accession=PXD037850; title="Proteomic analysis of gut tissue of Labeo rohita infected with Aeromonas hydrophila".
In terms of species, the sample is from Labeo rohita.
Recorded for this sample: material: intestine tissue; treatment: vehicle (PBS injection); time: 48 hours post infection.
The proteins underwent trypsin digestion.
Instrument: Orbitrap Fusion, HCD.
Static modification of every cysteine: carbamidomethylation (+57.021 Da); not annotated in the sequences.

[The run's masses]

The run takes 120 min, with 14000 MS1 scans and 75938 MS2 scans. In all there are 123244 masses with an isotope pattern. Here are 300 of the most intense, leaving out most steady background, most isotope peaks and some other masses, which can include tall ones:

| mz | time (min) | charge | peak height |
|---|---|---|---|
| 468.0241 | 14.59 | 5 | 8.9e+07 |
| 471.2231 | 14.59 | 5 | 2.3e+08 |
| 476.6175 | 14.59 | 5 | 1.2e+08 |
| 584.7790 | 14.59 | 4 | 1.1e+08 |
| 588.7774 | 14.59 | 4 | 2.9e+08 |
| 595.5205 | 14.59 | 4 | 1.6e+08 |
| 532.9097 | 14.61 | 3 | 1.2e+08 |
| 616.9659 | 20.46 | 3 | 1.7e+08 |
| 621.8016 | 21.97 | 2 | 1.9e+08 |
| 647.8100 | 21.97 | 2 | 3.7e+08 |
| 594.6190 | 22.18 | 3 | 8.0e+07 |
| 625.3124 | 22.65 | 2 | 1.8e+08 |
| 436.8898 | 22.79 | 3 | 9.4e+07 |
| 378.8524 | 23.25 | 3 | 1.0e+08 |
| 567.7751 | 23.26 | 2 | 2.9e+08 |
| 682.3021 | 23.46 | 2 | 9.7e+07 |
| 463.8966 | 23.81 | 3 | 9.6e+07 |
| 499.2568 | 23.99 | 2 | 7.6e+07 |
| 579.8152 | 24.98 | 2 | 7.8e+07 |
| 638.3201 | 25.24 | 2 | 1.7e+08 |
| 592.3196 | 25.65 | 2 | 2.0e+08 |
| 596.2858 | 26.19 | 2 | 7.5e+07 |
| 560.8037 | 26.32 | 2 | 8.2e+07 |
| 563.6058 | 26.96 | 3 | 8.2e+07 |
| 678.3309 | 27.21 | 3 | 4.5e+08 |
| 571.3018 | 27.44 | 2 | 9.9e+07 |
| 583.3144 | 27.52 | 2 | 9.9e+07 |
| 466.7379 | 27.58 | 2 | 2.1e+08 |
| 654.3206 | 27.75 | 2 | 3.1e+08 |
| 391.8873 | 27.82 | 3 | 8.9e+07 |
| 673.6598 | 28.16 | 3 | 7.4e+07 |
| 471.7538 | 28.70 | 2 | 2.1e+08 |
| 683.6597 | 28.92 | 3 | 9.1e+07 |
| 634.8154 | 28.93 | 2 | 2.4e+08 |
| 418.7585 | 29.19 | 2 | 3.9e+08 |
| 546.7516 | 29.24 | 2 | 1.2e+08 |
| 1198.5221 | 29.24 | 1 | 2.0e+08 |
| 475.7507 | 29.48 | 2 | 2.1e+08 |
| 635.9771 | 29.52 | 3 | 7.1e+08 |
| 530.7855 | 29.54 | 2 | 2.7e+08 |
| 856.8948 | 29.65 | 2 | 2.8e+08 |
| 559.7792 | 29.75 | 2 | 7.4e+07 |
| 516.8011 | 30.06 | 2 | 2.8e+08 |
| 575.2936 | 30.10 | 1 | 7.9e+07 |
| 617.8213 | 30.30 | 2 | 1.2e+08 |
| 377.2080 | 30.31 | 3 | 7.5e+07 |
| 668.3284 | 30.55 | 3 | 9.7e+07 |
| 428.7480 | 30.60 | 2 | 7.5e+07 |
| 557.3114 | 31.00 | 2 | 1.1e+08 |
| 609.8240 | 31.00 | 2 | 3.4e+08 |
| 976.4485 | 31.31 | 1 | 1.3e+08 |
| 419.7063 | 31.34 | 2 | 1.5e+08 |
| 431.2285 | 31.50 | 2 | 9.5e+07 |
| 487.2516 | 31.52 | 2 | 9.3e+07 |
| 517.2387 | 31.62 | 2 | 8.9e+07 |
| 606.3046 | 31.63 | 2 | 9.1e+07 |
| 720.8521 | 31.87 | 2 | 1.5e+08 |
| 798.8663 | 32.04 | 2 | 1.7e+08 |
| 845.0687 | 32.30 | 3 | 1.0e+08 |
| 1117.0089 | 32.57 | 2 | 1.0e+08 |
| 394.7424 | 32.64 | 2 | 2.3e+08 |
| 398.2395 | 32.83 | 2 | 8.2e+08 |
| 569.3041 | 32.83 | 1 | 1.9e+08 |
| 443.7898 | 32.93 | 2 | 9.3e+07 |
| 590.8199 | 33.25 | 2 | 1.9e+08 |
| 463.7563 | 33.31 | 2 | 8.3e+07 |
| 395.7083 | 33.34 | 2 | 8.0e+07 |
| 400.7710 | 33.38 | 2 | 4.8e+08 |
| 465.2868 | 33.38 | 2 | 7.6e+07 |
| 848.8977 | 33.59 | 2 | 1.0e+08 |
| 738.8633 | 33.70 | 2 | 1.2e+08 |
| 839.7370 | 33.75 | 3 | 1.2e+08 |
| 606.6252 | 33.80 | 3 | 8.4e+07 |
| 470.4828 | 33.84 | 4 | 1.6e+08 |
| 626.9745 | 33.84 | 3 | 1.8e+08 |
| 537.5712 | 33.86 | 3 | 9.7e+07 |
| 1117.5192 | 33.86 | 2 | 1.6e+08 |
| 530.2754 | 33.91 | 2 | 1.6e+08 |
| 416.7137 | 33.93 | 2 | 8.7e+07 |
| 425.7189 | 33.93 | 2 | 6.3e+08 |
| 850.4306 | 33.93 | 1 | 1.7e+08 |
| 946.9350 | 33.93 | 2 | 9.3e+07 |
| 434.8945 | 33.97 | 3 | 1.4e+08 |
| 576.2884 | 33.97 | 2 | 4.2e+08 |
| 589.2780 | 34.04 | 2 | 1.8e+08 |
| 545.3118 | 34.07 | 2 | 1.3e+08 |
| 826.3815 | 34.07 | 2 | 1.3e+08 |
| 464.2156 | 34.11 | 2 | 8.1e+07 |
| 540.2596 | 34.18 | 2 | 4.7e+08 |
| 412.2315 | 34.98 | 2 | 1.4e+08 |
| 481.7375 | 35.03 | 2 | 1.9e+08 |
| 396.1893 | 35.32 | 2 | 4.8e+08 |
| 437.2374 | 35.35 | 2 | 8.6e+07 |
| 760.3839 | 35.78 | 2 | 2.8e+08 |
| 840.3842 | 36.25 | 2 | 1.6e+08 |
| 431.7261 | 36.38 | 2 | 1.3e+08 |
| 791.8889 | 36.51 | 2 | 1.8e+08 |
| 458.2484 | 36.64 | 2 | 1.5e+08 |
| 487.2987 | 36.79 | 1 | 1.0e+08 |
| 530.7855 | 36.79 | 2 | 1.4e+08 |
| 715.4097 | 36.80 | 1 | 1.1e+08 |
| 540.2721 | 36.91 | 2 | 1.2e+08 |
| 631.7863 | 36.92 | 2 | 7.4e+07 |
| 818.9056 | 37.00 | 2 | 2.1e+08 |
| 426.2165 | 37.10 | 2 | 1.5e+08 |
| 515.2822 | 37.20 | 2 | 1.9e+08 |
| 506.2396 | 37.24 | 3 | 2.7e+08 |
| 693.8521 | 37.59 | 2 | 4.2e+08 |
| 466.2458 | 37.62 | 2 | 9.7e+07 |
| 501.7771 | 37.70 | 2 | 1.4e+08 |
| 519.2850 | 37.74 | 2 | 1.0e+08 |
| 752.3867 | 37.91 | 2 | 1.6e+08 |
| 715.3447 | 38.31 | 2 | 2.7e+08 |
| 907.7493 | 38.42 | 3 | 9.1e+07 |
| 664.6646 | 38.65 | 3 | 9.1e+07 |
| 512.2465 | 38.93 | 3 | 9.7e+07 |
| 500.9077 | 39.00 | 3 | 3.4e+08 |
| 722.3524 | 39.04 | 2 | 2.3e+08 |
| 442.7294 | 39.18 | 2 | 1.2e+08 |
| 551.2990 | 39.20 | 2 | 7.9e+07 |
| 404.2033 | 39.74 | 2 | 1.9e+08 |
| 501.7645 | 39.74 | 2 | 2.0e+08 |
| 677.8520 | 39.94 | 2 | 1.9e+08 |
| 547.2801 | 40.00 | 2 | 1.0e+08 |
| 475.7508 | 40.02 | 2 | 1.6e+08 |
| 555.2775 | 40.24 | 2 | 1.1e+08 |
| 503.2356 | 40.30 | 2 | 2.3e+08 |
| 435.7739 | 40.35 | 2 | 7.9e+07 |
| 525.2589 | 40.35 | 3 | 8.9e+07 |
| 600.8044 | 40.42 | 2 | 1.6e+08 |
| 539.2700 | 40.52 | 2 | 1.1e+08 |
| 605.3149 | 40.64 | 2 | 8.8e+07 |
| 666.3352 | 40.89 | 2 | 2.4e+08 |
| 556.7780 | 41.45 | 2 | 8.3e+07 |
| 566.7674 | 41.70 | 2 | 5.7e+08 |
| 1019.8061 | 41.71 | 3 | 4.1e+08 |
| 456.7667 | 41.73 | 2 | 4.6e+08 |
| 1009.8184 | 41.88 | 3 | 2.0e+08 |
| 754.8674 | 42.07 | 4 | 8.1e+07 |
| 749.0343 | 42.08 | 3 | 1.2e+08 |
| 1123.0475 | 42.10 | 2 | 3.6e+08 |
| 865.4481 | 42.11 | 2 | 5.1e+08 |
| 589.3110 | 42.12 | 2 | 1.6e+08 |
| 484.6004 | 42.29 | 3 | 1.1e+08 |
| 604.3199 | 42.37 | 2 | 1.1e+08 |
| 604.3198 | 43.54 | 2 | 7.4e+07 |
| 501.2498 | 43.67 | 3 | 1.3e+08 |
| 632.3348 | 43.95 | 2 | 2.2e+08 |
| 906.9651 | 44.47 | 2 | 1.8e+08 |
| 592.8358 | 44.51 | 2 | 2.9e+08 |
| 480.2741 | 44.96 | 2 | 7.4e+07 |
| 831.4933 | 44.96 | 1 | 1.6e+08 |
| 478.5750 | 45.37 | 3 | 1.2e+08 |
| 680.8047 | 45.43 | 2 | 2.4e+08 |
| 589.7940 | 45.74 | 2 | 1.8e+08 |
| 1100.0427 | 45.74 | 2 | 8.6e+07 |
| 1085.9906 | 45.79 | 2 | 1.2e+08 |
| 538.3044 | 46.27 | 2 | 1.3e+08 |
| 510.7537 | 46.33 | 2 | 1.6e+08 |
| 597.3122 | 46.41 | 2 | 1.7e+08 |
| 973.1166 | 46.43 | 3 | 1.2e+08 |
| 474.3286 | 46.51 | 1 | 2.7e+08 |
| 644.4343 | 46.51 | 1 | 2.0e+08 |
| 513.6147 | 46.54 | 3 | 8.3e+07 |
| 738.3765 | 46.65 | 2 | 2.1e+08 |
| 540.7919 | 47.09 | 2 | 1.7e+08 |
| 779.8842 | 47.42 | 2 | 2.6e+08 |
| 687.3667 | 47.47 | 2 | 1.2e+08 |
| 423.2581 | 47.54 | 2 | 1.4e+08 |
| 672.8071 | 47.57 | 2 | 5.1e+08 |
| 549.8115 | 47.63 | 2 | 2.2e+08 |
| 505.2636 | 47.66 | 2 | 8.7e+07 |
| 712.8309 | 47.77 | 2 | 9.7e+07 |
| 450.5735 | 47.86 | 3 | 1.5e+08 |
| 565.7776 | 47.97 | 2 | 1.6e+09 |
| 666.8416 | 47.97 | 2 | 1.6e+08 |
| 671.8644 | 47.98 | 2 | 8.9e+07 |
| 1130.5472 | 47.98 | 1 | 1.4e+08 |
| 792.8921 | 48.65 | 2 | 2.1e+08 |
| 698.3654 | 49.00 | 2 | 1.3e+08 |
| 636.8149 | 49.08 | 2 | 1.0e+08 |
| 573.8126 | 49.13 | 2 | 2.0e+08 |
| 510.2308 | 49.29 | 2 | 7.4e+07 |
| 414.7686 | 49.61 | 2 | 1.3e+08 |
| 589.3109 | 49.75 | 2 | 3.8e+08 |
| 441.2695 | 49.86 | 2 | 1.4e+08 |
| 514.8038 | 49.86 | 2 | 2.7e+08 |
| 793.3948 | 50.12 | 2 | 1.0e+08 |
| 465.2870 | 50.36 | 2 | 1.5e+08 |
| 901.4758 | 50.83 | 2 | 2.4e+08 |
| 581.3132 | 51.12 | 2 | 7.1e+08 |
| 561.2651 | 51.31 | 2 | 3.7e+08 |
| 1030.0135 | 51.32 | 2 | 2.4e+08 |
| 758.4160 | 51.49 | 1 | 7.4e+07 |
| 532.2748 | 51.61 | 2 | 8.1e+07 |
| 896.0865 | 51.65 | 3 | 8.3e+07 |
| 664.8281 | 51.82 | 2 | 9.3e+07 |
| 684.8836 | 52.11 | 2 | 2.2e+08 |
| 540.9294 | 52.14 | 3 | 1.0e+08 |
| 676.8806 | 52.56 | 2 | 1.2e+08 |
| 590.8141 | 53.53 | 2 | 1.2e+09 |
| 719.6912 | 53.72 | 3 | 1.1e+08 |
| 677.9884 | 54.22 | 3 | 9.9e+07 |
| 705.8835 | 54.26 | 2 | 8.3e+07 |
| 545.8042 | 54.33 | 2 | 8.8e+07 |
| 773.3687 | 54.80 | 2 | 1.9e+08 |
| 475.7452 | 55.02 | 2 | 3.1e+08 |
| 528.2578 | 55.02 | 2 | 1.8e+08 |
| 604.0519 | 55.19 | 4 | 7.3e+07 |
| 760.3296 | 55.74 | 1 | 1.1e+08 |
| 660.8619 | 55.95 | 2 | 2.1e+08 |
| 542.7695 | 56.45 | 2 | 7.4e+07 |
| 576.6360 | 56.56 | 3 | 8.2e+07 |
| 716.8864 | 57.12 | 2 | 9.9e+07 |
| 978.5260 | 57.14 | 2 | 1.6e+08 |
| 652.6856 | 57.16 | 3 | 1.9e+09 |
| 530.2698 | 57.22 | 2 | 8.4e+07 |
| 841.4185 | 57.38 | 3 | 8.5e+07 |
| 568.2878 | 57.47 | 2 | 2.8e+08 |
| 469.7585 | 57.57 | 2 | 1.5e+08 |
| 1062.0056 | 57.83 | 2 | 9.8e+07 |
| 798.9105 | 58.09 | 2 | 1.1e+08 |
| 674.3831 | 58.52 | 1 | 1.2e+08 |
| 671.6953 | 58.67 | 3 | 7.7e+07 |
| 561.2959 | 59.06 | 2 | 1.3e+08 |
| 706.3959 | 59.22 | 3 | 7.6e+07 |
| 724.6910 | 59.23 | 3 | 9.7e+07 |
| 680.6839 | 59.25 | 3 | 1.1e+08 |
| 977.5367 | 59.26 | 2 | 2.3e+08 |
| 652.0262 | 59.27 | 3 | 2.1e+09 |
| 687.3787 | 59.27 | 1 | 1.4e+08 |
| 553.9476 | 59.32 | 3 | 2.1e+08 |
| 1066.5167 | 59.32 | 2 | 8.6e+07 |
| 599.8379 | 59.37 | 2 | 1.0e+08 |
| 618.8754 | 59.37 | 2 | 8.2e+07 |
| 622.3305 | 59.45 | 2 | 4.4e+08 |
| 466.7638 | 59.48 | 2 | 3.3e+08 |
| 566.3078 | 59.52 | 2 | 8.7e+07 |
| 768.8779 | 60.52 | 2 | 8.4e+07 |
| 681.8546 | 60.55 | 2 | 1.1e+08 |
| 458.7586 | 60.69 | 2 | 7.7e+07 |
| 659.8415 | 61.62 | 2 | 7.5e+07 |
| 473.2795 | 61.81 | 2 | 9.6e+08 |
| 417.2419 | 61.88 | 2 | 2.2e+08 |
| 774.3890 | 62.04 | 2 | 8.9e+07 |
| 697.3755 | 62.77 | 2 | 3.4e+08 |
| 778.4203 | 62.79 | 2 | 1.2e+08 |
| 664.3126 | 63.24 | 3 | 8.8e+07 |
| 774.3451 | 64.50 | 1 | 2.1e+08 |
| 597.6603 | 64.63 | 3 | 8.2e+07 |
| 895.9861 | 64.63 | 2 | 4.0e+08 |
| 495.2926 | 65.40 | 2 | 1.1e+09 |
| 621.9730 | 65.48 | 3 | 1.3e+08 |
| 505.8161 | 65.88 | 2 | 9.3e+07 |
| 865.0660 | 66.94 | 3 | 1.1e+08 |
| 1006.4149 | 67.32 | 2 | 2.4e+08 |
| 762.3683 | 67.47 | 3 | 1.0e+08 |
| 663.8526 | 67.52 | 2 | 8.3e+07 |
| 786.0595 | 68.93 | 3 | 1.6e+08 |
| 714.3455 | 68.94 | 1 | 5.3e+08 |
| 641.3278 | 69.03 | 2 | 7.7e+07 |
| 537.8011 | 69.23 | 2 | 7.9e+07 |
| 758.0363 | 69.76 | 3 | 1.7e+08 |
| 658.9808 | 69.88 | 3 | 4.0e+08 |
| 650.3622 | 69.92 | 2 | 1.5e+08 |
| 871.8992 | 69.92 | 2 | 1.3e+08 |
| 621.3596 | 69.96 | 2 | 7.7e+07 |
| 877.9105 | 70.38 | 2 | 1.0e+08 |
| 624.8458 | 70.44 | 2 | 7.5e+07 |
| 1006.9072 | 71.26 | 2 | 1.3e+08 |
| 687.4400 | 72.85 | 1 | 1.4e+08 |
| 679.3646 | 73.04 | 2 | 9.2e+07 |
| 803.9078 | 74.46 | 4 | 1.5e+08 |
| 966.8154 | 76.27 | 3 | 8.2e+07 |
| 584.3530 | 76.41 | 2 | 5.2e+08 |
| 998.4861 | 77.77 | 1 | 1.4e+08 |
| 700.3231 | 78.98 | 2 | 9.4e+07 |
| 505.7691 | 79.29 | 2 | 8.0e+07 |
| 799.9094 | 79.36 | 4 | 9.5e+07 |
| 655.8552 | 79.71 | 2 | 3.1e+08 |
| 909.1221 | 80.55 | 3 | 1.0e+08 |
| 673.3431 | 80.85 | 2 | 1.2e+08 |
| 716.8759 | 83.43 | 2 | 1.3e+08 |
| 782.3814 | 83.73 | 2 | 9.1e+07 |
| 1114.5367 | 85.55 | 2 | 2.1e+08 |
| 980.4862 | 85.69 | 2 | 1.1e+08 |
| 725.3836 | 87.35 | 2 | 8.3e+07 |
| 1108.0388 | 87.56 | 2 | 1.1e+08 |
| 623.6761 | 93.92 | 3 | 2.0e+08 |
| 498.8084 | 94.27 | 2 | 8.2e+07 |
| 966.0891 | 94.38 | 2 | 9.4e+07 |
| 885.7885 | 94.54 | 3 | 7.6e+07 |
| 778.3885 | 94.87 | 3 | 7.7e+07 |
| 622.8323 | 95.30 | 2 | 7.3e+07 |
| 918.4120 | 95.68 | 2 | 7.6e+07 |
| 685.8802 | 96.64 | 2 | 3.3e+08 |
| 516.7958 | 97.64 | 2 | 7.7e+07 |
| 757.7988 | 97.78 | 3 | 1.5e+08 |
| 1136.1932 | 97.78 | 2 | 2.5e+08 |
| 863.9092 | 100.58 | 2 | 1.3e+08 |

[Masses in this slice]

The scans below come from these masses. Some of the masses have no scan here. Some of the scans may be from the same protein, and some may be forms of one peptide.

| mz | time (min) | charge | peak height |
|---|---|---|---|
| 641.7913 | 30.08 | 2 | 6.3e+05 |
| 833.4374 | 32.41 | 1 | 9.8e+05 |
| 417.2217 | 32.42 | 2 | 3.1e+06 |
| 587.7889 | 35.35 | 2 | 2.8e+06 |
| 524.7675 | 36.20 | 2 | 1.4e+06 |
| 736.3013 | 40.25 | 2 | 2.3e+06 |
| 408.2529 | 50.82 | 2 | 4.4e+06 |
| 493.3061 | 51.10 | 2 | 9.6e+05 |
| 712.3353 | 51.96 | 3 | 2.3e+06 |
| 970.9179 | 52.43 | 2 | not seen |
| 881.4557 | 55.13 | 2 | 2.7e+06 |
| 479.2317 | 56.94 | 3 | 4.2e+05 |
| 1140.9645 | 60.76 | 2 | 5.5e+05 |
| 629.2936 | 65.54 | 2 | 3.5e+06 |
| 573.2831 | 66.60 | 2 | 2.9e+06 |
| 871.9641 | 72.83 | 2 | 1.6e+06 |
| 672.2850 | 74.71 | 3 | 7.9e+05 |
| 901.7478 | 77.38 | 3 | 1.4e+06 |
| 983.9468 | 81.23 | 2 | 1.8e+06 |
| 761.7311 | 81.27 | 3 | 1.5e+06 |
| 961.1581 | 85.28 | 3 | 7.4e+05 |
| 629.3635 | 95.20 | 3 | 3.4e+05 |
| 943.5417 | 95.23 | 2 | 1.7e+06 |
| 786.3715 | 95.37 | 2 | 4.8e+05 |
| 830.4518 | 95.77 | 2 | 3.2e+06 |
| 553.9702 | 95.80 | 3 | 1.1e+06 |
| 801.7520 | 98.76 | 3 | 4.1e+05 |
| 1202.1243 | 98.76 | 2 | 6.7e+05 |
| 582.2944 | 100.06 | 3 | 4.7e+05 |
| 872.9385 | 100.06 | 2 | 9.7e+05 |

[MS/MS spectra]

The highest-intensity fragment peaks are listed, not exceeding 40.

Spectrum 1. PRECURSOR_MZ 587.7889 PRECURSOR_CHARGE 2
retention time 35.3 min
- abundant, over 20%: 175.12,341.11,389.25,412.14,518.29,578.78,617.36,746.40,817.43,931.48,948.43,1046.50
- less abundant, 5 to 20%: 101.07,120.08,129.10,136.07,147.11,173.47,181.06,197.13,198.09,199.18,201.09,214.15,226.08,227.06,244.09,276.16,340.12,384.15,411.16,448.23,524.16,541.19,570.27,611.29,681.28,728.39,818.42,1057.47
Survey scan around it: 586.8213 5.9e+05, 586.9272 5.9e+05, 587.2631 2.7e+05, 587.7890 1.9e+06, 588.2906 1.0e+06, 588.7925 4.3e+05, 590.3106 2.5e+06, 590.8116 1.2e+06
Assignments: 175.12: y1, 276.16: y2, 389.25: y3, 518.29: y4, 617.36: y5, 746.40: y6, 817.43: y7, 931.48: y8, 1046.50: y9, 244.09: b2, 728.39: y6-H2O, 226.08: b2-H2O, 227.06: b2-NH3, 340.12: b3-H2O, 341.11: b3-NH3, 411.16: b4-H2O, 412.14: b4-NH3, 541.19: b5-NH3, 101.07: a1, 578.78: prec-H2O^2, 201.09: internal AE
Likeliest peptide: QDNAEVEITR (99%)
Source protein: cAMP-dependent protein kinase type II-alpha regulatory subunit (H4Q32_007281, A0ABQ8MFG5)

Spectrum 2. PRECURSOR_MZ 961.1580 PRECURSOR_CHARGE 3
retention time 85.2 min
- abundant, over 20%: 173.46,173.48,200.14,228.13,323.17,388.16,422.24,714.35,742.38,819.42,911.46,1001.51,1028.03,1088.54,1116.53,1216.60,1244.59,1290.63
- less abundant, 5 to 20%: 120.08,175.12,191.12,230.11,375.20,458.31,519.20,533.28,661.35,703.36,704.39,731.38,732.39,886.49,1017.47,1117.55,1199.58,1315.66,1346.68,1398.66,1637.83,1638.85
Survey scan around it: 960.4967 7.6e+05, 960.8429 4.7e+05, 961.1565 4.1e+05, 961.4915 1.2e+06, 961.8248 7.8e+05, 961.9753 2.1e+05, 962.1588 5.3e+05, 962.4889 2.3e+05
Assignments: 175.12: y1, 458.31: y4, 886.49: y8, 1001.51: y9, 1088.54: y10, 1216.60: y11, 1315.66: y12, 742.38: y14^2, 1637.83: y16, 819.42: y16^2, 1017.47: b9, 1116.53: b10, 1244.59: b11, 1398.66: b13, 1199.58: y11-NH3, 191.12: a2, 200.14: internal VQ-CO, 228.13: internal VQ, 323.17: internal PGPA, 422.24: internal PGPAV, 120.08: F immonium
Likeliest peptide: AFDPFRGPEVQPGPAVQSDAEIDALVR (90%)
Source protein: Choline dehydrogenase, mitochondrial (H4Q32_006720, A0ABQ8MF51)

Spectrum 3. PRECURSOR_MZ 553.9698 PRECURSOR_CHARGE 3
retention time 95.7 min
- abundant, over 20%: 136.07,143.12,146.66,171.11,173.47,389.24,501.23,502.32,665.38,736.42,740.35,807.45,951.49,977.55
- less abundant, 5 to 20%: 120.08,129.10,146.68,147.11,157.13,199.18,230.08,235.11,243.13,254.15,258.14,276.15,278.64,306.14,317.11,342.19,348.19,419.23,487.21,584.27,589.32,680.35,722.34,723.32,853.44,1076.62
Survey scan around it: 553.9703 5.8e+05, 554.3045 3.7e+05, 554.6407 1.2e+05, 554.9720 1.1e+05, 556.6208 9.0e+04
Assignments: 147.11: y1, 276.15: y2, 389.24: y3, 502.32: y4, 665.38: y5, 736.42: y6, 807.45: y7, 977.55: y9, 1076.62: y10, 171.11: b2, 487.21: b5, 584.27: b6, 740.35: b8, 853.44: b9, 129.10: y1-H2O, 258.14: y2-H2O, 722.34: b8-H2O, 723.32: b8-NH3, 143.12: a2, 230.08: internal ND, 235.11: internal AY, 243.13: internal LE, 254.15: internal PVG, 306.14: internal AAY, 317.11: internal NDS, 348.19: internal AYI, 419.23: internal LAAY, 136.07: Y immonium
Likeliest peptide: GLNDSPVGLAAYILEK (99%)
Source protein: Epoxide hydrolase 1 (ROHU_032955, A0A498LD98)

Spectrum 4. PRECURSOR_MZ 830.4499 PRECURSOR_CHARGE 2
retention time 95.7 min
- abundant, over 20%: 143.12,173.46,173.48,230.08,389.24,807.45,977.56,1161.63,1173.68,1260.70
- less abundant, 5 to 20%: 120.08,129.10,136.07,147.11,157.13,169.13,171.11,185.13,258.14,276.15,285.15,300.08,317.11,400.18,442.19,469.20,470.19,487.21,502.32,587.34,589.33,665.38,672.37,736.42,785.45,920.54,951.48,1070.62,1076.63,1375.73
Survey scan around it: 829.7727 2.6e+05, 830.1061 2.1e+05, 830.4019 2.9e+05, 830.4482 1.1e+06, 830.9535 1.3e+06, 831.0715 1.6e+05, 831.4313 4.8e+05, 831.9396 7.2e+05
The same neutral mass as scan 3, at another charge and at about the same time. Shared peaks include scan 3's y2, y3, y4, y5, y6, y7, y9 and y10.
Assignments: 147.11: y1, 276.15: y2, 389.24: y3, 502.32: y4, 665.38: y5, 736.42: y6, 807.45: y7, 920.54: y8, 977.56: y9, 1076.63: y10, 1173.68: y11, 587.34: y11^2, 1260.70: y12, 1375.73: y13, 171.11: b2, 285.15: b3, 400.18: b4, 487.21: b5, 129.10: y1-H2O, 258.14: y2-H2O, 469.20: b5-H2O, 470.19: b5-NH3, 143.12: a2, 157.13: internal LA-CO, 185.13: internal LA, 230.08: internal ND, 317.11: internal NDS, 136.07: Y immonium
Likeliest peptide: GLNDSPVGLAAYILEK (99%)
Source protein: Epoxide hydrolase 1 (ROHU_032955, A0A498LD98)

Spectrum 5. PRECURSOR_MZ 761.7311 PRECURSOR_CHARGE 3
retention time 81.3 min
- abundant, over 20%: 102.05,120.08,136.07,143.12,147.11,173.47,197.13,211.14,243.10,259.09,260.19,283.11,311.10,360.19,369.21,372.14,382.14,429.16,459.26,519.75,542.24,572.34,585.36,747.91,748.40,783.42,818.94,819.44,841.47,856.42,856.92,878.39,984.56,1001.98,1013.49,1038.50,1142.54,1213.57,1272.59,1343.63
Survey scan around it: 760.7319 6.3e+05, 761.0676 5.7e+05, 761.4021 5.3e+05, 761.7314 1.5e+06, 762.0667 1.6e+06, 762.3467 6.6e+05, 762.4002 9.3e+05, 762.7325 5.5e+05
Assignments: 147.11: y1, 1038.50: y9, 519.75: y9^2, 1272.59: y11, 1343.63: y12, 856.42: y16^2, 211.14: b2, 572.34: b5, 841.47: b8, 360.19: internal PVY, 369.21: internal VPTA, 459.26: internal PVYV, 102.05: E immonium, 120.08: F immonium, 136.07: Y immonium, 856.92: y16^2 13C
Likeliest peptide: LPVYVPTAVASFPNEVMHSPK (90%)
Source protein: Epoxide hydrolase 1 (ROHU_032955, A0A498LD98)

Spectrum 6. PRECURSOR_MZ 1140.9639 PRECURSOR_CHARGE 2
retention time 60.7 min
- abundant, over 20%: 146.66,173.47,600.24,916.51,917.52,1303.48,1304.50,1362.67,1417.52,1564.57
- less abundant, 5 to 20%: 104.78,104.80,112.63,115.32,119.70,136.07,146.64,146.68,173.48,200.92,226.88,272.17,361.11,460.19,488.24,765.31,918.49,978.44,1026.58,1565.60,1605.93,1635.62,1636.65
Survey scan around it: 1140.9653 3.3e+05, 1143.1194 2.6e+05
Assignments: 272.17: y2, 488.24: y4, 1303.48: y11, 1417.52: y12, 1564.57: y13, 1635.62: y14, 978.44: b9, 361.11: internal CAE
Likeliest peptide: VSVCAEAFNPDDDEEDSEPR (90%)
Source protein: cAMP-dependent protein kinase type II-alpha regulatory subunit (H4Q32_007281, A0ABQ8MFG5)

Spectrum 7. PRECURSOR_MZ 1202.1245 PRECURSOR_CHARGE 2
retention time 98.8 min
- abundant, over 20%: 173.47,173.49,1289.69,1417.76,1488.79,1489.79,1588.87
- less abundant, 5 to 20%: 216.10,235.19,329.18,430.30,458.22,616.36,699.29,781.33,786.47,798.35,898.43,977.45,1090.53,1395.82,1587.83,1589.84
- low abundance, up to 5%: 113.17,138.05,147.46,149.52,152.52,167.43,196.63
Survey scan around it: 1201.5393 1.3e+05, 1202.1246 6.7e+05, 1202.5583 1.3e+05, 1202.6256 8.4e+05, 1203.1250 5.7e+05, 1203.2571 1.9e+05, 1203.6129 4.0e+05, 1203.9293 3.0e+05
Assignments: 430.30: y4, 616.36: y6, 786.47: y8, 1289.69: y13, 1417.76: y15, 1488.79: y16, 216.10: b2, 329.18: b3, 458.22: b4, 699.29: b7-H2O, 798.35: b8-H2O, 1489.79: y16 13C
Likeliest peptide: NTIEDGSVVAGAGAFEVAVADALVK (90%)
Source protein: T-complex 1 subunit zeta (ROHU_019113, A0A498N9P4)

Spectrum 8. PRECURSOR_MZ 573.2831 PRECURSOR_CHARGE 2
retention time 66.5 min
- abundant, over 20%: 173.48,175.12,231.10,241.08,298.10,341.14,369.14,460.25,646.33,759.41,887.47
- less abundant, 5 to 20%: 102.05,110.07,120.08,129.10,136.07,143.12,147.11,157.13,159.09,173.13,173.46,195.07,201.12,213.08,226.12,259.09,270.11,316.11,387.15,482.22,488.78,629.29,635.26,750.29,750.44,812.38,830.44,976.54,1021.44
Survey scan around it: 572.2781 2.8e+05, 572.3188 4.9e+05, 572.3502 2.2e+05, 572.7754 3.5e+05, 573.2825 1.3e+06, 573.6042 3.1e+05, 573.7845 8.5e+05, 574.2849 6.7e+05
Assignments: 175.12: y1, 460.25: y4, 646.33: y5, 759.41: y6, 830.44: y7, 887.47: y8, 259.09: b2, 316.11: b3, 387.15: b4, 629.29: y5-NH3, 241.08: b2-H2O, 298.10: b3-H2O, 369.14: b4-H2O, 482.22: b5-H2O, 102.05: a1, 231.10: a2, 159.09: W immonium
Likeliest peptide: EEGALWGLDR (99%)
Source protein: cAMP-dependent protein kinase type II-alpha regulatory subunit (H4Q32_007281, A0ABQ8MFG5)

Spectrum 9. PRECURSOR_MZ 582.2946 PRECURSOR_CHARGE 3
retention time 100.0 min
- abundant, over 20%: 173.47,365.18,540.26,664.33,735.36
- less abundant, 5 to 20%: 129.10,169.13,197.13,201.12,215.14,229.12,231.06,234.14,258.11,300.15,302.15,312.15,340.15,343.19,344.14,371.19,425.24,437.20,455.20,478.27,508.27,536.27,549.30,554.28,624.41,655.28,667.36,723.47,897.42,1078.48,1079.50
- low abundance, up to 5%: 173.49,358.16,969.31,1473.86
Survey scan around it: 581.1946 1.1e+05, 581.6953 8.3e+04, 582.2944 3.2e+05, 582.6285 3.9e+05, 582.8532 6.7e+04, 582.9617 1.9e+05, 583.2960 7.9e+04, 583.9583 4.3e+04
Assignments: 234.14: y2, 365.18: y3, 478.27: y4, 549.30: y5, 664.33: y6, 735.36: y7, 358.16: b3, 455.20: b4, 554.28: b5, 667.36: b6, 897.42: b8, 129.10: y1-H2O, 340.15: b3-H2O, 437.20: b4-H2O, 536.27: b5-H2O, 215.14: a2, 258.11: internal ADA, 300.15: internal DIA, 312.15: internal DPV, 344.14: internal LDD, 371.19: internal IADA, 540.26: internal PVLDD
Likeliest peptide: EIDPVLDDIADAIMSK (99%)
Source protein: D-beta-hydroxybutyrate mitochondrial-like protein (ROHU_029797, A0A498LTZ8)

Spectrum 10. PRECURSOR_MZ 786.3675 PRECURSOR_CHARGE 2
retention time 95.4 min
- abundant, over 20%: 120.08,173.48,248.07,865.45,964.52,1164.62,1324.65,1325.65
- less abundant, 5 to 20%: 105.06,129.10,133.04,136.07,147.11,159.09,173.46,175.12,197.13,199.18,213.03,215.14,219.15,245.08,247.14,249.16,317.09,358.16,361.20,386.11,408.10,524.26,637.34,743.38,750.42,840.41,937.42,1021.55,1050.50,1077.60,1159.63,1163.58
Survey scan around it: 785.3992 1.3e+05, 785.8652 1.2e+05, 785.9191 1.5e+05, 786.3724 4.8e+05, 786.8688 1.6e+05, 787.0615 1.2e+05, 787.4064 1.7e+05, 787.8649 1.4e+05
Assignments: 175.12: y1, 361.20: y2, 524.26: y3, 637.34: y4, 750.42: y5, 865.45: y6, 964.52: y7, 1077.60: y8, 1164.62: y9, 1324.65: y10, 248.07: b2, 408.10: b3, 133.04: C(cam) immonium, 136.07: Y immonium, 159.09: W immonium, 1325.65: y10 13C
Likeliest peptide: SCCSLVDLLYWR (99%)
Source protein: Reticulon (ROHU_022503, A0A498N4P6)

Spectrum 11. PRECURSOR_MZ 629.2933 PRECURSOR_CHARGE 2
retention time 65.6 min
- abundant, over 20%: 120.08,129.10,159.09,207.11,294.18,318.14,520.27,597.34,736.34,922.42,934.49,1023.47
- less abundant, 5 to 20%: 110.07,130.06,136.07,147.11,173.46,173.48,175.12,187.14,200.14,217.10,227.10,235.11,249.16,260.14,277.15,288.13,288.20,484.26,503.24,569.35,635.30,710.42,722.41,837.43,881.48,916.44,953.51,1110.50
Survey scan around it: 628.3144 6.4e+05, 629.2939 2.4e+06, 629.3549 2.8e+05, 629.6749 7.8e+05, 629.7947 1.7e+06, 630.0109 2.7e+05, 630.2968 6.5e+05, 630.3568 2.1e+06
Assignments: 147.11: y1, 294.18: y2, 520.27: y4, 635.30: y5, 736.34: y6, 922.42: y7, 1023.47: y8, 1110.50: y9, 235.11: b2, 129.10: y1-H2O, 277.15: y2-NH3, 503.24: y8-H2O^2, 217.10: b2-H2O, 318.14: b3-H2O, 207.11: a2, 227.10: internal PE, 260.14: internal TW-CO, 288.13: internal TW, 120.08: F immonium, 159.09: W immonium
Likeliest peptide: FSTWTDPEFK (99%)
Source protein: Epoxide hydrolase 1 (ROHU_032955, A0A498LD98)
Looks chimeric with: RNVNLLQDPDYALTVR, charge 3, m/z 629.67; its peaks: 175.12: y1, 484.26: b4, 597.34: b5, 710.42: b6, 722.41: y6, 837.43: y7, 934.49: y8, 953.51: b8

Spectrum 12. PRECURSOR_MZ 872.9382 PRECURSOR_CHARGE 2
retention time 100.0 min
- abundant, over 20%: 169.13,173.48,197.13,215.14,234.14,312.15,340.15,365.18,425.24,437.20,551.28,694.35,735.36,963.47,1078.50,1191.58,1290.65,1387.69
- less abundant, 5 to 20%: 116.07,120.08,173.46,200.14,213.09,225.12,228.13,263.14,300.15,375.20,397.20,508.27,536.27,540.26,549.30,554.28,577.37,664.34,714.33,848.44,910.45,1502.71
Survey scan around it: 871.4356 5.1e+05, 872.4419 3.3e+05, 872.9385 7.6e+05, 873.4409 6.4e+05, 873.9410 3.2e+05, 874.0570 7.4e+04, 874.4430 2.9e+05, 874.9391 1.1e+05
Same neutral mass as scan 9, at another charge and at about the same time. Shared peaks include that scan's b5, y2, y3, y5 and y7.
Assignments: 234.14: y2, 365.18: y3, 549.30: y5, 735.36: y7, 848.44: y8, 963.47: y9, 1078.50: y10, 1191.58: y11, 1290.65: y12, 1387.69: y13, 694.35: y13^2, 554.28: b5, 225.12: b2-H2O, 340.15: b3-H2O, 437.20: b4-H2O, 536.27: b5-H2O, 215.14: a2, 169.13: internal PV-CO, 197.13: internal PV, 213.09: internal DP, 300.15: internal DIA, 312.15: internal DPV, 425.24: internal IDPV, 540.26: internal PVLDD
Likeliest peptide: EIDPVLDDIADAIMSK (99%)
Source protein: D-beta-hydroxybutyrate mitochondrial-like protein (ROHU_029797, A0A498LTZ8)

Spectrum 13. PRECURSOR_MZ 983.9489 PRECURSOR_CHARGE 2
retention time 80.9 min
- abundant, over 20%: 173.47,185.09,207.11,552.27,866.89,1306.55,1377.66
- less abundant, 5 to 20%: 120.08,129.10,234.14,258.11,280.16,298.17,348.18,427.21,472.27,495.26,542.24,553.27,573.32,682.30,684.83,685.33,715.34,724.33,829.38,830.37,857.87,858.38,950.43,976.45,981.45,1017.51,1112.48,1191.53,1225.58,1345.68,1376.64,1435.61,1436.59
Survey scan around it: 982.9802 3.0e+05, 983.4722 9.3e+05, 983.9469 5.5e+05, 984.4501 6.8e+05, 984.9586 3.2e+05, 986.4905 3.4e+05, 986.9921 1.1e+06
Assignments: 234.14: y2, 348.18: y3, 495.26: y4, 552.27: y5, 715.34: y6, 829.38: y7, 976.45: y8, 1191.53: y10, 1306.55: y11, 1435.61: y12, 866.89: y15^2, 129.10: y1-H2O, 857.87: y15-H2O^2, 858.38: y15-NH3^2, 207.11: a2, 280.16: internal PSL-H2O, 298.17: internal PSL, 427.21: internal PSLE, 542.24: internal PSLED, 120.08: F immonium
Likeliest peptide: SFPSLEDSQFNYGFNSK (99%)
Source protein: Epoxide hydrolase 1 (ROHU_032955, A0A498LD98)

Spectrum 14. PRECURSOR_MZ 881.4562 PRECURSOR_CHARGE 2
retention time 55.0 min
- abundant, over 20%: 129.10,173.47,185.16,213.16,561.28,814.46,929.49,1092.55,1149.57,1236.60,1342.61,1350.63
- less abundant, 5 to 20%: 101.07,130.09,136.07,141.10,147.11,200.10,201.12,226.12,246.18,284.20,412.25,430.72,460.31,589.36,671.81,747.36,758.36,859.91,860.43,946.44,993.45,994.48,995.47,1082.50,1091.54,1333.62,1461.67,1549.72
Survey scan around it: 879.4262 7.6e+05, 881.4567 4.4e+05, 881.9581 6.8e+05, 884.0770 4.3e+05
Assignments: 147.11: y1, 246.18: y2, 460.31: y4, 589.36: y5, 814.46: y7, 929.49: y8, 1092.55: y9, 1149.57: y10, 1236.60: y11, 1350.63: y12, 1549.72: y14, 213.16: b2, 284.20: b3, 412.25: b4, 129.10: y1-H2O, 130.09: y1-NH3, 1333.62: y12-NH3, 1461.67: y13-NH3, 185.16: a2, 200.10: internal AQ, 226.12: internal PQ, 101.07: Q immonium, 136.07: Y immonium
Likeliest peptide: VLAQNSGYDPQETLVK (99%)
Source protein: T-complex 1 subunit zeta (ROHU_019113, A0A498N9P4)

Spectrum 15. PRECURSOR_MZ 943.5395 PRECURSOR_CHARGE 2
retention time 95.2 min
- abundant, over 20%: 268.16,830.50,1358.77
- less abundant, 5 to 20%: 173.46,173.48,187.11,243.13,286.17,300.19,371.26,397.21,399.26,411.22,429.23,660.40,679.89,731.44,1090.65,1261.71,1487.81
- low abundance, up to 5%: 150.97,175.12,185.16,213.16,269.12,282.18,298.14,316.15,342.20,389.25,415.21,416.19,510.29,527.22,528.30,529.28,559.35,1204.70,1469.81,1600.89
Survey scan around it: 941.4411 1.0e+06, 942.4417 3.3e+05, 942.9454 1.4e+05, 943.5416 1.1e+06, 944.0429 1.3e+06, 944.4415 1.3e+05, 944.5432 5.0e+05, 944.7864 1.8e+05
Assignments: 175.12: y1, 389.25: y3, 559.35: y5, 660.40: y6, 731.44: y7, 830.50: y8, 1090.65: y10, 1204.70: y11, 1261.71: y12, 1358.77: y13, 679.89: y13^2, 1487.81: y14, 1600.89: y15, 187.11: b2, 286.17: b3, 399.26: b4, 528.30: b5, 1469.81: y14-H2O, 268.16: b3-H2O, 510.29: b5-H2O, 371.26: a4, 185.16: internal VI-CO, 213.16: internal VI, 243.13: internal IE, 269.12: internal PGN, 282.18: internal SVI-H2O, 300.19: internal SVI, 342.20: internal VIE, 397.21: internal IEPG, 416.19: internal PGNF, 429.23: internal SVIE, 529.28: internal PGNFI
Likeliest peptide: VSVIEPGNFIVATGILTR (99%)
Source protein: D-beta-hydroxybutyrate mitochondrial-like protein (ROHU_029797, A0A498LTZ8)

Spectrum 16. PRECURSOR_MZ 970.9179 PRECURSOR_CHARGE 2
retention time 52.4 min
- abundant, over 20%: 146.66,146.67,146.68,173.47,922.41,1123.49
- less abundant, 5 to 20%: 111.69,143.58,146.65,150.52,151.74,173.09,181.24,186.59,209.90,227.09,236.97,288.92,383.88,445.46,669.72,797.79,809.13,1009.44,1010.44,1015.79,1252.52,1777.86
Assignments: 922.41: y8, 1009.44: y9, 1123.49: y10, 1252.52: y11, 173.09: b2, 1010.44: y9 13C
Likeliest peptide: TAADGCLENSPDTAEFSR (90%)
Source protein: Neuroendocrine protein 7B2 (H4Q32_014839, A0ABQ8LQU6)

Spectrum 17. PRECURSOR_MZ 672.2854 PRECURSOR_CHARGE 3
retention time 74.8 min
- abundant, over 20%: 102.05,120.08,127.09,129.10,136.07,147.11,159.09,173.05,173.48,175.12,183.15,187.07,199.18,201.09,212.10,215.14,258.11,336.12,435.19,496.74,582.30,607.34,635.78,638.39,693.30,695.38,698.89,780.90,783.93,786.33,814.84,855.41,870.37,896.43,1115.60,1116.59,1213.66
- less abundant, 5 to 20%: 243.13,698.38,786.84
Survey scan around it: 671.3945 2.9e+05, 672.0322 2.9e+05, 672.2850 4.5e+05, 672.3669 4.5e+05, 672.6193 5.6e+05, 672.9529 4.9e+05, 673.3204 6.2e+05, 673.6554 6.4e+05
Assignments: 175.12: y1, 243.13: y3^2, 582.30: y4, 695.38: y5, 855.41: y6, 496.74: y7^2, 635.78: y9^2, 693.30: y10^2, 786.33: y11^2, 814.84: y12^2, 187.07: b2, 258.11: b3, 870.37: y13-H2O^2, 102.05: a1, 201.09: internal AE, 120.08: F immonium, 136.07: Y immonium, 159.09: W immonium
Likeliest peptide: EGAEGWDYDHCLPYFR (99%)
Source protein: Choline dehydrogenase, mitochondrial (H4Q32_006720, A0ABQ8MF51)

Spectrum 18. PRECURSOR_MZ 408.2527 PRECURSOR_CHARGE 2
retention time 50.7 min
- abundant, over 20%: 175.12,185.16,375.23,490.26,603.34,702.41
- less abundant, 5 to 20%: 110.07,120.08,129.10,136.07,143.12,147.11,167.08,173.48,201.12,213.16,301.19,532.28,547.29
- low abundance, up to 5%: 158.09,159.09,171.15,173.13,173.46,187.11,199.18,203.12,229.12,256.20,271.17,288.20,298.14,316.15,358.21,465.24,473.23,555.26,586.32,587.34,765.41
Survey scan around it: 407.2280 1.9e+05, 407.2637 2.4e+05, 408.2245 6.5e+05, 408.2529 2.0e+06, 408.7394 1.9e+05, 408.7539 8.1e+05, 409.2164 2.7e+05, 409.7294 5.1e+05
Assignments: 175.12: y1, 288.20: y2, 375.23: y3, 490.26: y4, 603.34: y5, 702.41: y6, 213.16: b2, 158.09: y1-NH3, 271.17: y2-NH3, 358.21: y3-NH3, 473.23: y4-NH3, 586.32: y5-NH3, 185.16: a2, 173.13: internal SI-CO, 201.12: internal SI, 229.12: internal ID, 298.14: internal IDS-H2O, 316.15: internal IDS
Likeliest peptide: LVIDSIR (98%)
Source protein: Epoxide hydrolase 1 (ROHU_032955, A0A498LD98)

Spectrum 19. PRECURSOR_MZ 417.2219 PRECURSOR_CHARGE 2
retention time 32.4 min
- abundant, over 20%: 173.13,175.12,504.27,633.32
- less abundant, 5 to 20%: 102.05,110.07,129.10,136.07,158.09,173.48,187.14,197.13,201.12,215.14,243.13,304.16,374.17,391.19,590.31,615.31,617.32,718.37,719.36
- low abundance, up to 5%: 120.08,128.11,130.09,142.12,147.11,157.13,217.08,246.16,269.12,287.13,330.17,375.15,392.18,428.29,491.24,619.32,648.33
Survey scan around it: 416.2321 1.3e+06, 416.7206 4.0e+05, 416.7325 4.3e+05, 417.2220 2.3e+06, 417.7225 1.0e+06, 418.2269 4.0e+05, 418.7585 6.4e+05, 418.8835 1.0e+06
Assignments: 175.12: y1, 304.16: y2, 391.19: y3, 504.27: y4, 633.32: y5, 201.12: b2, 330.17: b3, 158.09: y1-NH3, 287.13: y2-NH3, 374.17: y3-NH3, 615.31: y5-H2O, 173.13: a2, 215.14: internal LE-CO, 217.08: internal SE, 243.13: internal LE, 102.05: E immonium
Likeliest peptide: SLEISER (90%)
Source protein: cAMP-dependent protein kinase type II-alpha regulatory subunit (H4Q32_007281, A0ABQ8MFG5)

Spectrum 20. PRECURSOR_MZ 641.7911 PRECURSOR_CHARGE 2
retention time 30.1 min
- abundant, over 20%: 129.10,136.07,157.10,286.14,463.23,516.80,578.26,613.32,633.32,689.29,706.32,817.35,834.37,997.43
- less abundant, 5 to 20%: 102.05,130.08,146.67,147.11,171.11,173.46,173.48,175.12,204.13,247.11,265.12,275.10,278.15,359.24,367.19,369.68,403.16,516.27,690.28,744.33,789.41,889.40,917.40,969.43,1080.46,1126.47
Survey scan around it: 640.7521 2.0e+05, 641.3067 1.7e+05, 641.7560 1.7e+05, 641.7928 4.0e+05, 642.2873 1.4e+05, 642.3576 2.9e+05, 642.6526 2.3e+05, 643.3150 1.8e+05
Assignments: 147.11: y1, 278.15: y2, 463.23: y4, 578.26: y5, 706.32: y6, 834.37: y7, 997.43: y8, 1126.47: y9, 157.10: b2, 286.14: b3, 130.08: y1-NH3, 689.29: y6-NH3, 817.35: y7-NH3, 129.10: a2, 102.05: E immonium, 136.07: Y immonium
Likeliest peptide: GVEYQQDGQMK (99%)
Source protein: Choline dehydrogenase, mitochondrial (H4Q32_006720, A0ABQ8MF51)

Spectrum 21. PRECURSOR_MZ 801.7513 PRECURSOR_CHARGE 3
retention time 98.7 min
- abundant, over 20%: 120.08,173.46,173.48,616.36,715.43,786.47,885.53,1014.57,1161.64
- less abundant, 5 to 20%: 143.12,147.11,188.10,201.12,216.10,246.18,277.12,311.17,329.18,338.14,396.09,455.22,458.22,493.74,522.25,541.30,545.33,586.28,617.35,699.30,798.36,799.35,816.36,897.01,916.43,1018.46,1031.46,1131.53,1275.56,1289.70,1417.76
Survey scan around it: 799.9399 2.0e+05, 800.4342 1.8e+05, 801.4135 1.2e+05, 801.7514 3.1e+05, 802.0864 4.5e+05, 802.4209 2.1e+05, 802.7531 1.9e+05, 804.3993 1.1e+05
The same neutral mass as scan 7, in a different charge state and at about the same time. Recurring here: scan 7's b2, b3, b4, y6, y8, y13 and y15.
Assignments: 147.11: y1, 246.18: y2, 545.33: y5, 616.36: y6, 715.43: y7, 786.47: y8, 885.53: y9, 1014.57: y10, 1161.64: y11, 1289.70: y13, 1417.76: y15, 216.10: b2, 329.18: b3, 458.22: b4, 816.36: b8, 311.17: b3-H2O, 798.36: b8-H2O, 799.35: b8-NH3, 188.10: a2, 277.12: internal FE, 120.08: F immonium
Likeliest peptide: NTIEDGSVVAGAGAFEVAVADALVK (99%)
Source protein: T-complex 1 subunit zeta (ROHU_019113, A0A498N9P4)

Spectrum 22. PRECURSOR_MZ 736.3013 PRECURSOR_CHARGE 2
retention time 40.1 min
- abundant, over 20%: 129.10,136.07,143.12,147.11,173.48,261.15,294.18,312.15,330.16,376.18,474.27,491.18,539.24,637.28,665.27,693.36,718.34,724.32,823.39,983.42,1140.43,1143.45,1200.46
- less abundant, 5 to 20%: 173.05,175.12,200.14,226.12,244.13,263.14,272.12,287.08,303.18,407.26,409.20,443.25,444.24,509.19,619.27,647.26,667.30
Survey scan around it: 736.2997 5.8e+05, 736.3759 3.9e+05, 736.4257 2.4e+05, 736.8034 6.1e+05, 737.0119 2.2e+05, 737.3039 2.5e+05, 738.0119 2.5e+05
Assignments: 147.11: y1, 261.15: y2, 376.18: y3, 539.24: y4, 667.30: y5, 724.32: y6, 823.39: y7, 983.42: y8, 1143.45: y9, 1200.46: y10, 173.05: b2, 272.12: b3, 129.10: y1-H2O, 244.13: a3, 136.07: Y immonium
Likeliest peptide: DGVGCCVGQYDNK (99%)
Source protein: cAMP-dependent protein kinase type II-alpha regulatory subunit (H4Q32_007281, A0ABQ8MFG5)

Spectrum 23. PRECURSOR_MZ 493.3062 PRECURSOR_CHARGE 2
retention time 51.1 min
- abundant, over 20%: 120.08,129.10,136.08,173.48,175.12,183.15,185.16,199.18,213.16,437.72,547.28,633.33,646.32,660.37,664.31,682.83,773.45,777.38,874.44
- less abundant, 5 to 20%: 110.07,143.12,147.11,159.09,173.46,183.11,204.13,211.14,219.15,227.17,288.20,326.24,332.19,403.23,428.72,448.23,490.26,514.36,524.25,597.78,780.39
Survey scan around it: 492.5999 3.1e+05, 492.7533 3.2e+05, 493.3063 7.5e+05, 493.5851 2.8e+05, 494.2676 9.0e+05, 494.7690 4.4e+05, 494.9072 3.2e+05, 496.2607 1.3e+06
Assignments: 147.11: y1, 204.13: y2, 332.19: y4, 403.23: y5, 490.26: y6, 547.28: y7, 660.37: y8, 773.45: y9, 213.16: b2, 326.24: b3, 129.10: y1-H2O, 185.16: a2, 199.18: internal LL-CO, 227.17: internal LL
Likeliest peptide: LVLLGSAGAGK (99%)
Source protein: GTPase IMAP family member 4-like protein (ROHU_036883, A0A498MFS3)

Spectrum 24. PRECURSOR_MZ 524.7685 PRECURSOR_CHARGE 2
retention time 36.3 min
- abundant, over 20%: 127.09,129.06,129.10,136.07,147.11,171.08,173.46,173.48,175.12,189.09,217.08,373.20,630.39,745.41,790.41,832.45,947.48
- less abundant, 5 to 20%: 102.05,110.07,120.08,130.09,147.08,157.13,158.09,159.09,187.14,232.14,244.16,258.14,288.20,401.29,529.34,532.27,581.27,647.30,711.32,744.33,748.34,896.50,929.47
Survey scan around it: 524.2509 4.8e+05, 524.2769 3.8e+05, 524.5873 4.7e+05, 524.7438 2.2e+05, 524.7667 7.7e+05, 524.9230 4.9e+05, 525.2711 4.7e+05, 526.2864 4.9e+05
Assignments: 175.12: y1, 288.20: y2, 401.29: y3, 529.34: y4, 630.39: y5, 745.41: y6, 832.45: y7, 947.48: y8, 217.08: b2, 158.09: y1-NH3, 929.47: y8-H2O, 189.09: a2
Likeliest peptide: TDSDTQLIR (99%)
Source protein: T-complex 1 subunit zeta (ROHU_019113, A0A498N9P4)
Looks chimeric with: NKHEAMITDLEDR, charge 3, m/z 524.59; its peaks: 532.27: y4, 647.30: y5, 711.32: b6, 748.34: y6

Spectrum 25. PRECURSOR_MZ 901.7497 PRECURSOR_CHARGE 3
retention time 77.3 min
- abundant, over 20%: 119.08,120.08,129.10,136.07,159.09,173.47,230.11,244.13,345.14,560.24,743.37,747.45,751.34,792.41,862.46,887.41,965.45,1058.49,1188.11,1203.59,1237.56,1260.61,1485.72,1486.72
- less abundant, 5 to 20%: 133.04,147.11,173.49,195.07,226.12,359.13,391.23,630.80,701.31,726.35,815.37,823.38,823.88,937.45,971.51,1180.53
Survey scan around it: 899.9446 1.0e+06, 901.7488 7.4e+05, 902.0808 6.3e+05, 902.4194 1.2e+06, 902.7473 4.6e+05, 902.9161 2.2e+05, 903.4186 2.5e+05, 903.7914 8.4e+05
Assignments: 147.11: y1, 391.23: y3, 747.45: y6, 862.46: y7, 1203.59: y10, 1260.61: y11, 630.80: y11^2, 1485.72: y13, 743.37: y13^2, 823.38: y14^2, 887.41: y16^2, 965.45: y18^2, 1058.49: y19^2, 1237.56: y22^2, 230.11: b2, 345.14: b3, 129.10: y1-H2O, 226.12: internal PQ, 359.13: internal DGW, 120.08: F immonium, 133.04: C(cam) immonium, 159.09: W immonium, 823.88: y14^2 13C, 1486.72: y13 13C
Likeliest peptide: TQDGWWGVGACPQGPEDDSIRPFK (99%)
Source protein: Epoxide hydrolase 1 (ROHU_032955, A0A498LD98)

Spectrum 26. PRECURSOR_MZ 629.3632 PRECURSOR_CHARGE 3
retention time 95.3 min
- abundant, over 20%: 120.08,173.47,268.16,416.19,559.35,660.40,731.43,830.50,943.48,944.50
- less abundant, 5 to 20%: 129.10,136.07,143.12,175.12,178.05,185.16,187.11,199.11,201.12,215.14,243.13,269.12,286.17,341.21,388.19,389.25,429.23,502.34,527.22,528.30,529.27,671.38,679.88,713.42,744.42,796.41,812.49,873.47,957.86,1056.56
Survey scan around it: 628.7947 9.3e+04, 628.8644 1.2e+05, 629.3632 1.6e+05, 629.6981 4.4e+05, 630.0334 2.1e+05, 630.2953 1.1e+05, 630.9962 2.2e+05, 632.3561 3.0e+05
Same neutral mass as scan 15, at another charge and at about the same time. The peaks in common include that scan's b5, y1, y3, y5, y6, y7, y8 and y13^2.
Assignments: 175.12: y1, 389.25: y3, 502.34: y4, 559.35: y5, 660.40: y6, 731.43: y7, 830.50: y8, 679.88: y13^2, 187.11: b2, 286.17: b3, 528.30: b5, 796.41: b8, 943.48: b9, 1056.56: b10, 713.42: y7-H2O, 812.49: y8-H2O, 671.38: y13-NH3^2, 268.16: b3-H2O, 215.14: internal LT, 243.13: internal IE, 269.12: internal PGN, 416.19: internal PGNF, 429.23: internal SVIE, 529.27: internal PGNFI, 120.08: F immonium
Likeliest peptide: VSVIEPGNFIVATGILTR (99%)
Source protein: D-beta-hydroxybutyrate mitochondrial-like protein (ROHU_029797, A0A498LTZ8)

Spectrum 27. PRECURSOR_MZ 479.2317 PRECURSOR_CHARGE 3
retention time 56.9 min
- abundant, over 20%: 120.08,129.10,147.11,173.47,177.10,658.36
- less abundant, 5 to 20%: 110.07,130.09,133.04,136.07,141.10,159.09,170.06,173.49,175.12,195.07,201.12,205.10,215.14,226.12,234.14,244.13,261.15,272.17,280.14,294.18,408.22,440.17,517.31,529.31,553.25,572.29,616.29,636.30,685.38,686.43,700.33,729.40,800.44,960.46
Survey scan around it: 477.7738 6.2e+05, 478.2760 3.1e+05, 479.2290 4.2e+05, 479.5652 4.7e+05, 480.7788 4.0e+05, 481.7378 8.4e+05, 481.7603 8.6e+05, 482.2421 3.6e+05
Assignments: 147.11: y1, 261.15: y2, 408.22: y3, 658.36: y5, 729.40: y6, 800.44: y7, 960.46: y8, 616.29: y11^2, 205.10: b2, 129.10: y1-H2O, 130.09: y1-NH3, 244.13: y2-NH3, 177.10: a2, 280.14: internal AAH, 440.17: internal CAAH, 110.07: H immonium, 120.08: F immonium, 133.04: C(cam) immonium
Likeliest peptide: GFDGVCAAHIFNK (99%)
Source protein: Epoxide hydrolase 1 (ROHU_032955, A0A498LD98)

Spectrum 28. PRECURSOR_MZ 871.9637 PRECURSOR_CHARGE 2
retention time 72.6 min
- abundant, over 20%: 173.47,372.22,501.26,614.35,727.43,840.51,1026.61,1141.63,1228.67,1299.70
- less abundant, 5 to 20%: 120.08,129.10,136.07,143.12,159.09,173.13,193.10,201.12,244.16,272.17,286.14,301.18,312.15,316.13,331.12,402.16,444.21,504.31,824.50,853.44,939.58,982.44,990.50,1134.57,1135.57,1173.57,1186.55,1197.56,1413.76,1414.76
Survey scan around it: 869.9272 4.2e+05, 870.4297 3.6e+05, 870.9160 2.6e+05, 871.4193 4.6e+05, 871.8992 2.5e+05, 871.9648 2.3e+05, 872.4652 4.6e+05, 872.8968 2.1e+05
Assignments: 244.16: y2, 301.18: y3, 372.22: y4, 501.26: y5, 614.35: y6, 727.43: y7, 840.51: y8, 939.58: y9, 1026.61: y10, 1141.63: y11, 1228.67: y12, 1299.70: y13, 1413.76: y14, 201.12: b2, 444.21: b4, 129.10: y1-H2O, 312.15: b3-H2O, 173.13: a2, 331.12: internal SEN, 402.16: internal SENA, 1414.76: y14 13C
Likeliest peptide: LSENASDSVLLLEAGPK (99%)
Source protein: Choline dehydrogenase, mitochondrial (H4Q32_006720, A0ABQ8MF51)

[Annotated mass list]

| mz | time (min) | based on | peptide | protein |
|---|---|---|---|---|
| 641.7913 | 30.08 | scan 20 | GVEYQQDGQMK | Choline dehydrogenase, mitochondrial (A0ABQ8MF51) |
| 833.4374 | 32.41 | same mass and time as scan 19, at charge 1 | SLEISER | cAMP-dependent protein kinase type II-alpha regulatory subunit (A0ABQ8MFG5) |
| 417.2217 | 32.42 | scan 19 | SLEISER | cAMP-dependent protein kinase type II-alpha regulatory subunit (A0ABQ8MFG5) |
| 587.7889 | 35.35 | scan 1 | QDNAEVEITR | cAMP-dependent protein kinase type II-alpha regulatory subunit (A0ABQ8MFG5) |
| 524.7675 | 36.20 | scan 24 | TDSDTQLIR | T-complex 1 subunit zeta (A0A498N9P4) |
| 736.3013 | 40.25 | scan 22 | DGVGCCVGQYDNK | cAMP-dependent protein kinase type II-alpha regulatory subunit (A0ABQ8MFG5) |
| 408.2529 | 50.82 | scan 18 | LVIDSIR | Epoxide hydrolase 1 (A0A498LD98) |
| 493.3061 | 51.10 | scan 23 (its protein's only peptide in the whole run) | LVLLGSAGAGK | GTPase IMAP family member 4-like protein (A0A498MFS3) (rests on one peptide) |
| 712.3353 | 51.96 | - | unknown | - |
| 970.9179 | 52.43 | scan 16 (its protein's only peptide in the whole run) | TAADGCLENSPDTAEFSR | Neuroendocrine protein 7B2 (A0ABQ8LQU6) (rests on one peptide) |
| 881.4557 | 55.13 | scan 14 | VLAQNSGYDPQETLVK | T-complex 1 subunit zeta (A0A498N9P4) |
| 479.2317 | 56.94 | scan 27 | GFDGVCAAHIFNK | Epoxide hydrolase 1 (A0A498LD98) |
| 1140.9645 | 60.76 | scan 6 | VSVCAEAFNPDDDEEDSEPR | cAMP-dependent protein kinase type II-alpha regulatory subunit (A0ABQ8MFG5) |
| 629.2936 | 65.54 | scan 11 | FSTWTDPEFK | Epoxide hydrolase 1 (A0A498LD98) |
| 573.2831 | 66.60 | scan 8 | EEGALWGLDR | cAMP-dependent protein kinase type II-alpha regulatory subunit (A0ABQ8MFG5) |
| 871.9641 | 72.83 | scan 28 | LSENASDSVLLLEAGPK | Choline dehydrogenase, mitochondrial (A0ABQ8MF51) |
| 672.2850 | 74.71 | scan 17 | EGAEGWDYDHCLPYFR | Choline dehydrogenase, mitochondrial (A0ABQ8MF51) |
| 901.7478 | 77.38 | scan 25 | TQDGWWGVGACPQGPEDDSIRPFK | Epoxide hydrolase 1 (A0A498LD98) |
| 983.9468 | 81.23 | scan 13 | SFPSLEDSQFNYGFNSK | Epoxide hydrolase 1 (A0A498LD98) |
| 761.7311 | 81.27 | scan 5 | LPVYVPTAVASFPNEVMHSPK | Epoxide hydrolase 1 (A0A498LD98) |
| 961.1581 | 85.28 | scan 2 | AFDPFRGPEVQPGPAVQSDAEIDALVR | Choline dehydrogenase, mitochondrial (A0ABQ8MF51) |
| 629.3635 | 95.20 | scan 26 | VSVIEPGNFIVATGILTR | D-beta-hydroxybutyrate mitochondrial-like protein (A0A498LTZ8) |
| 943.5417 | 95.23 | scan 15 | VSVIEPGNFIVATGILTR | D-beta-hydroxybutyrate mitochondrial-like protein (A0A498LTZ8) |
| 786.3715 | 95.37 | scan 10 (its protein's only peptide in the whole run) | SCCSLVDLLYWR | Reticulon (A0A498N4P6) (rests on one peptide) |
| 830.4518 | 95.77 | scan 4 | GLNDSPVGLAAYILEK | Epoxide hydrolase 1 (A0A498LD98) |
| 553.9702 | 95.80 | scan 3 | GLNDSPVGLAAYILEK | Epoxide hydrolase 1 (A0A498LD98) |
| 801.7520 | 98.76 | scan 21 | NTIEDGSVVAGAGAFEVAVADALVK | T-complex 1 subunit zeta (A0A498N9P4) |
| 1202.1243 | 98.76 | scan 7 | NTIEDGSVVAGAGAFEVAVADALVK | T-complex 1 subunit zeta (A0A498N9P4) |
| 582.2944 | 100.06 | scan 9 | EIDPVLDDIADAIMSK | D-beta-hydroxybutyrate mitochondrial-like protein (A0A498LTZ8) |
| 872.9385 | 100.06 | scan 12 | EIDPVLDDIADAIMSK | D-beta-hydroxybutyrate mitochondrial-like protein (A0A498LTZ8) |

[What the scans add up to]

- Scans 1, 6, 8, 19 and 22: 5 peptides of cAMP-dependent protein kinase type II-alpha regulatory subunit (H4Q32_007281, A0ABQ8MFG5). These scans cover residues 67-86, 160-172, 194-203, 233-239 and 303-312 of its 384 residues.
- Scans 2, 17, 20 and 28: 4 peptides of Choline dehydrogenase, mitochondrial (H4Q32_006720, A0ABQ8MF51). These scans cover residues 142-158, 236-251, 357-367 and 662-688 of its 779 residues.
- Scans 3, 4, 5, 11, 13, 18, 25 and 27: 7 peptides of Epoxide hydrolase 1 (ROHU_032955, A0A498LD98). These scans cover residues 21-44, 64-80, 187-199, 280-286, 304-329 and 529-549 of its 597 residues.
- Scans 7, 14, 21 and 24: 3 peptides of T-complex 1 subunit zeta (ROHU_019113, A0A498N9P4). These scans cover residues 200-208, 400-424 and 450-465 of its 508 residues.
- Scans 9, 12, 15 and 26: 2 peptides of D-beta-hydroxybutyrate mitochondrial-like protein (ROHU_029797, A0A498LTZ8). These scans cover residues 250-267 and 311-326 of its 359 residues.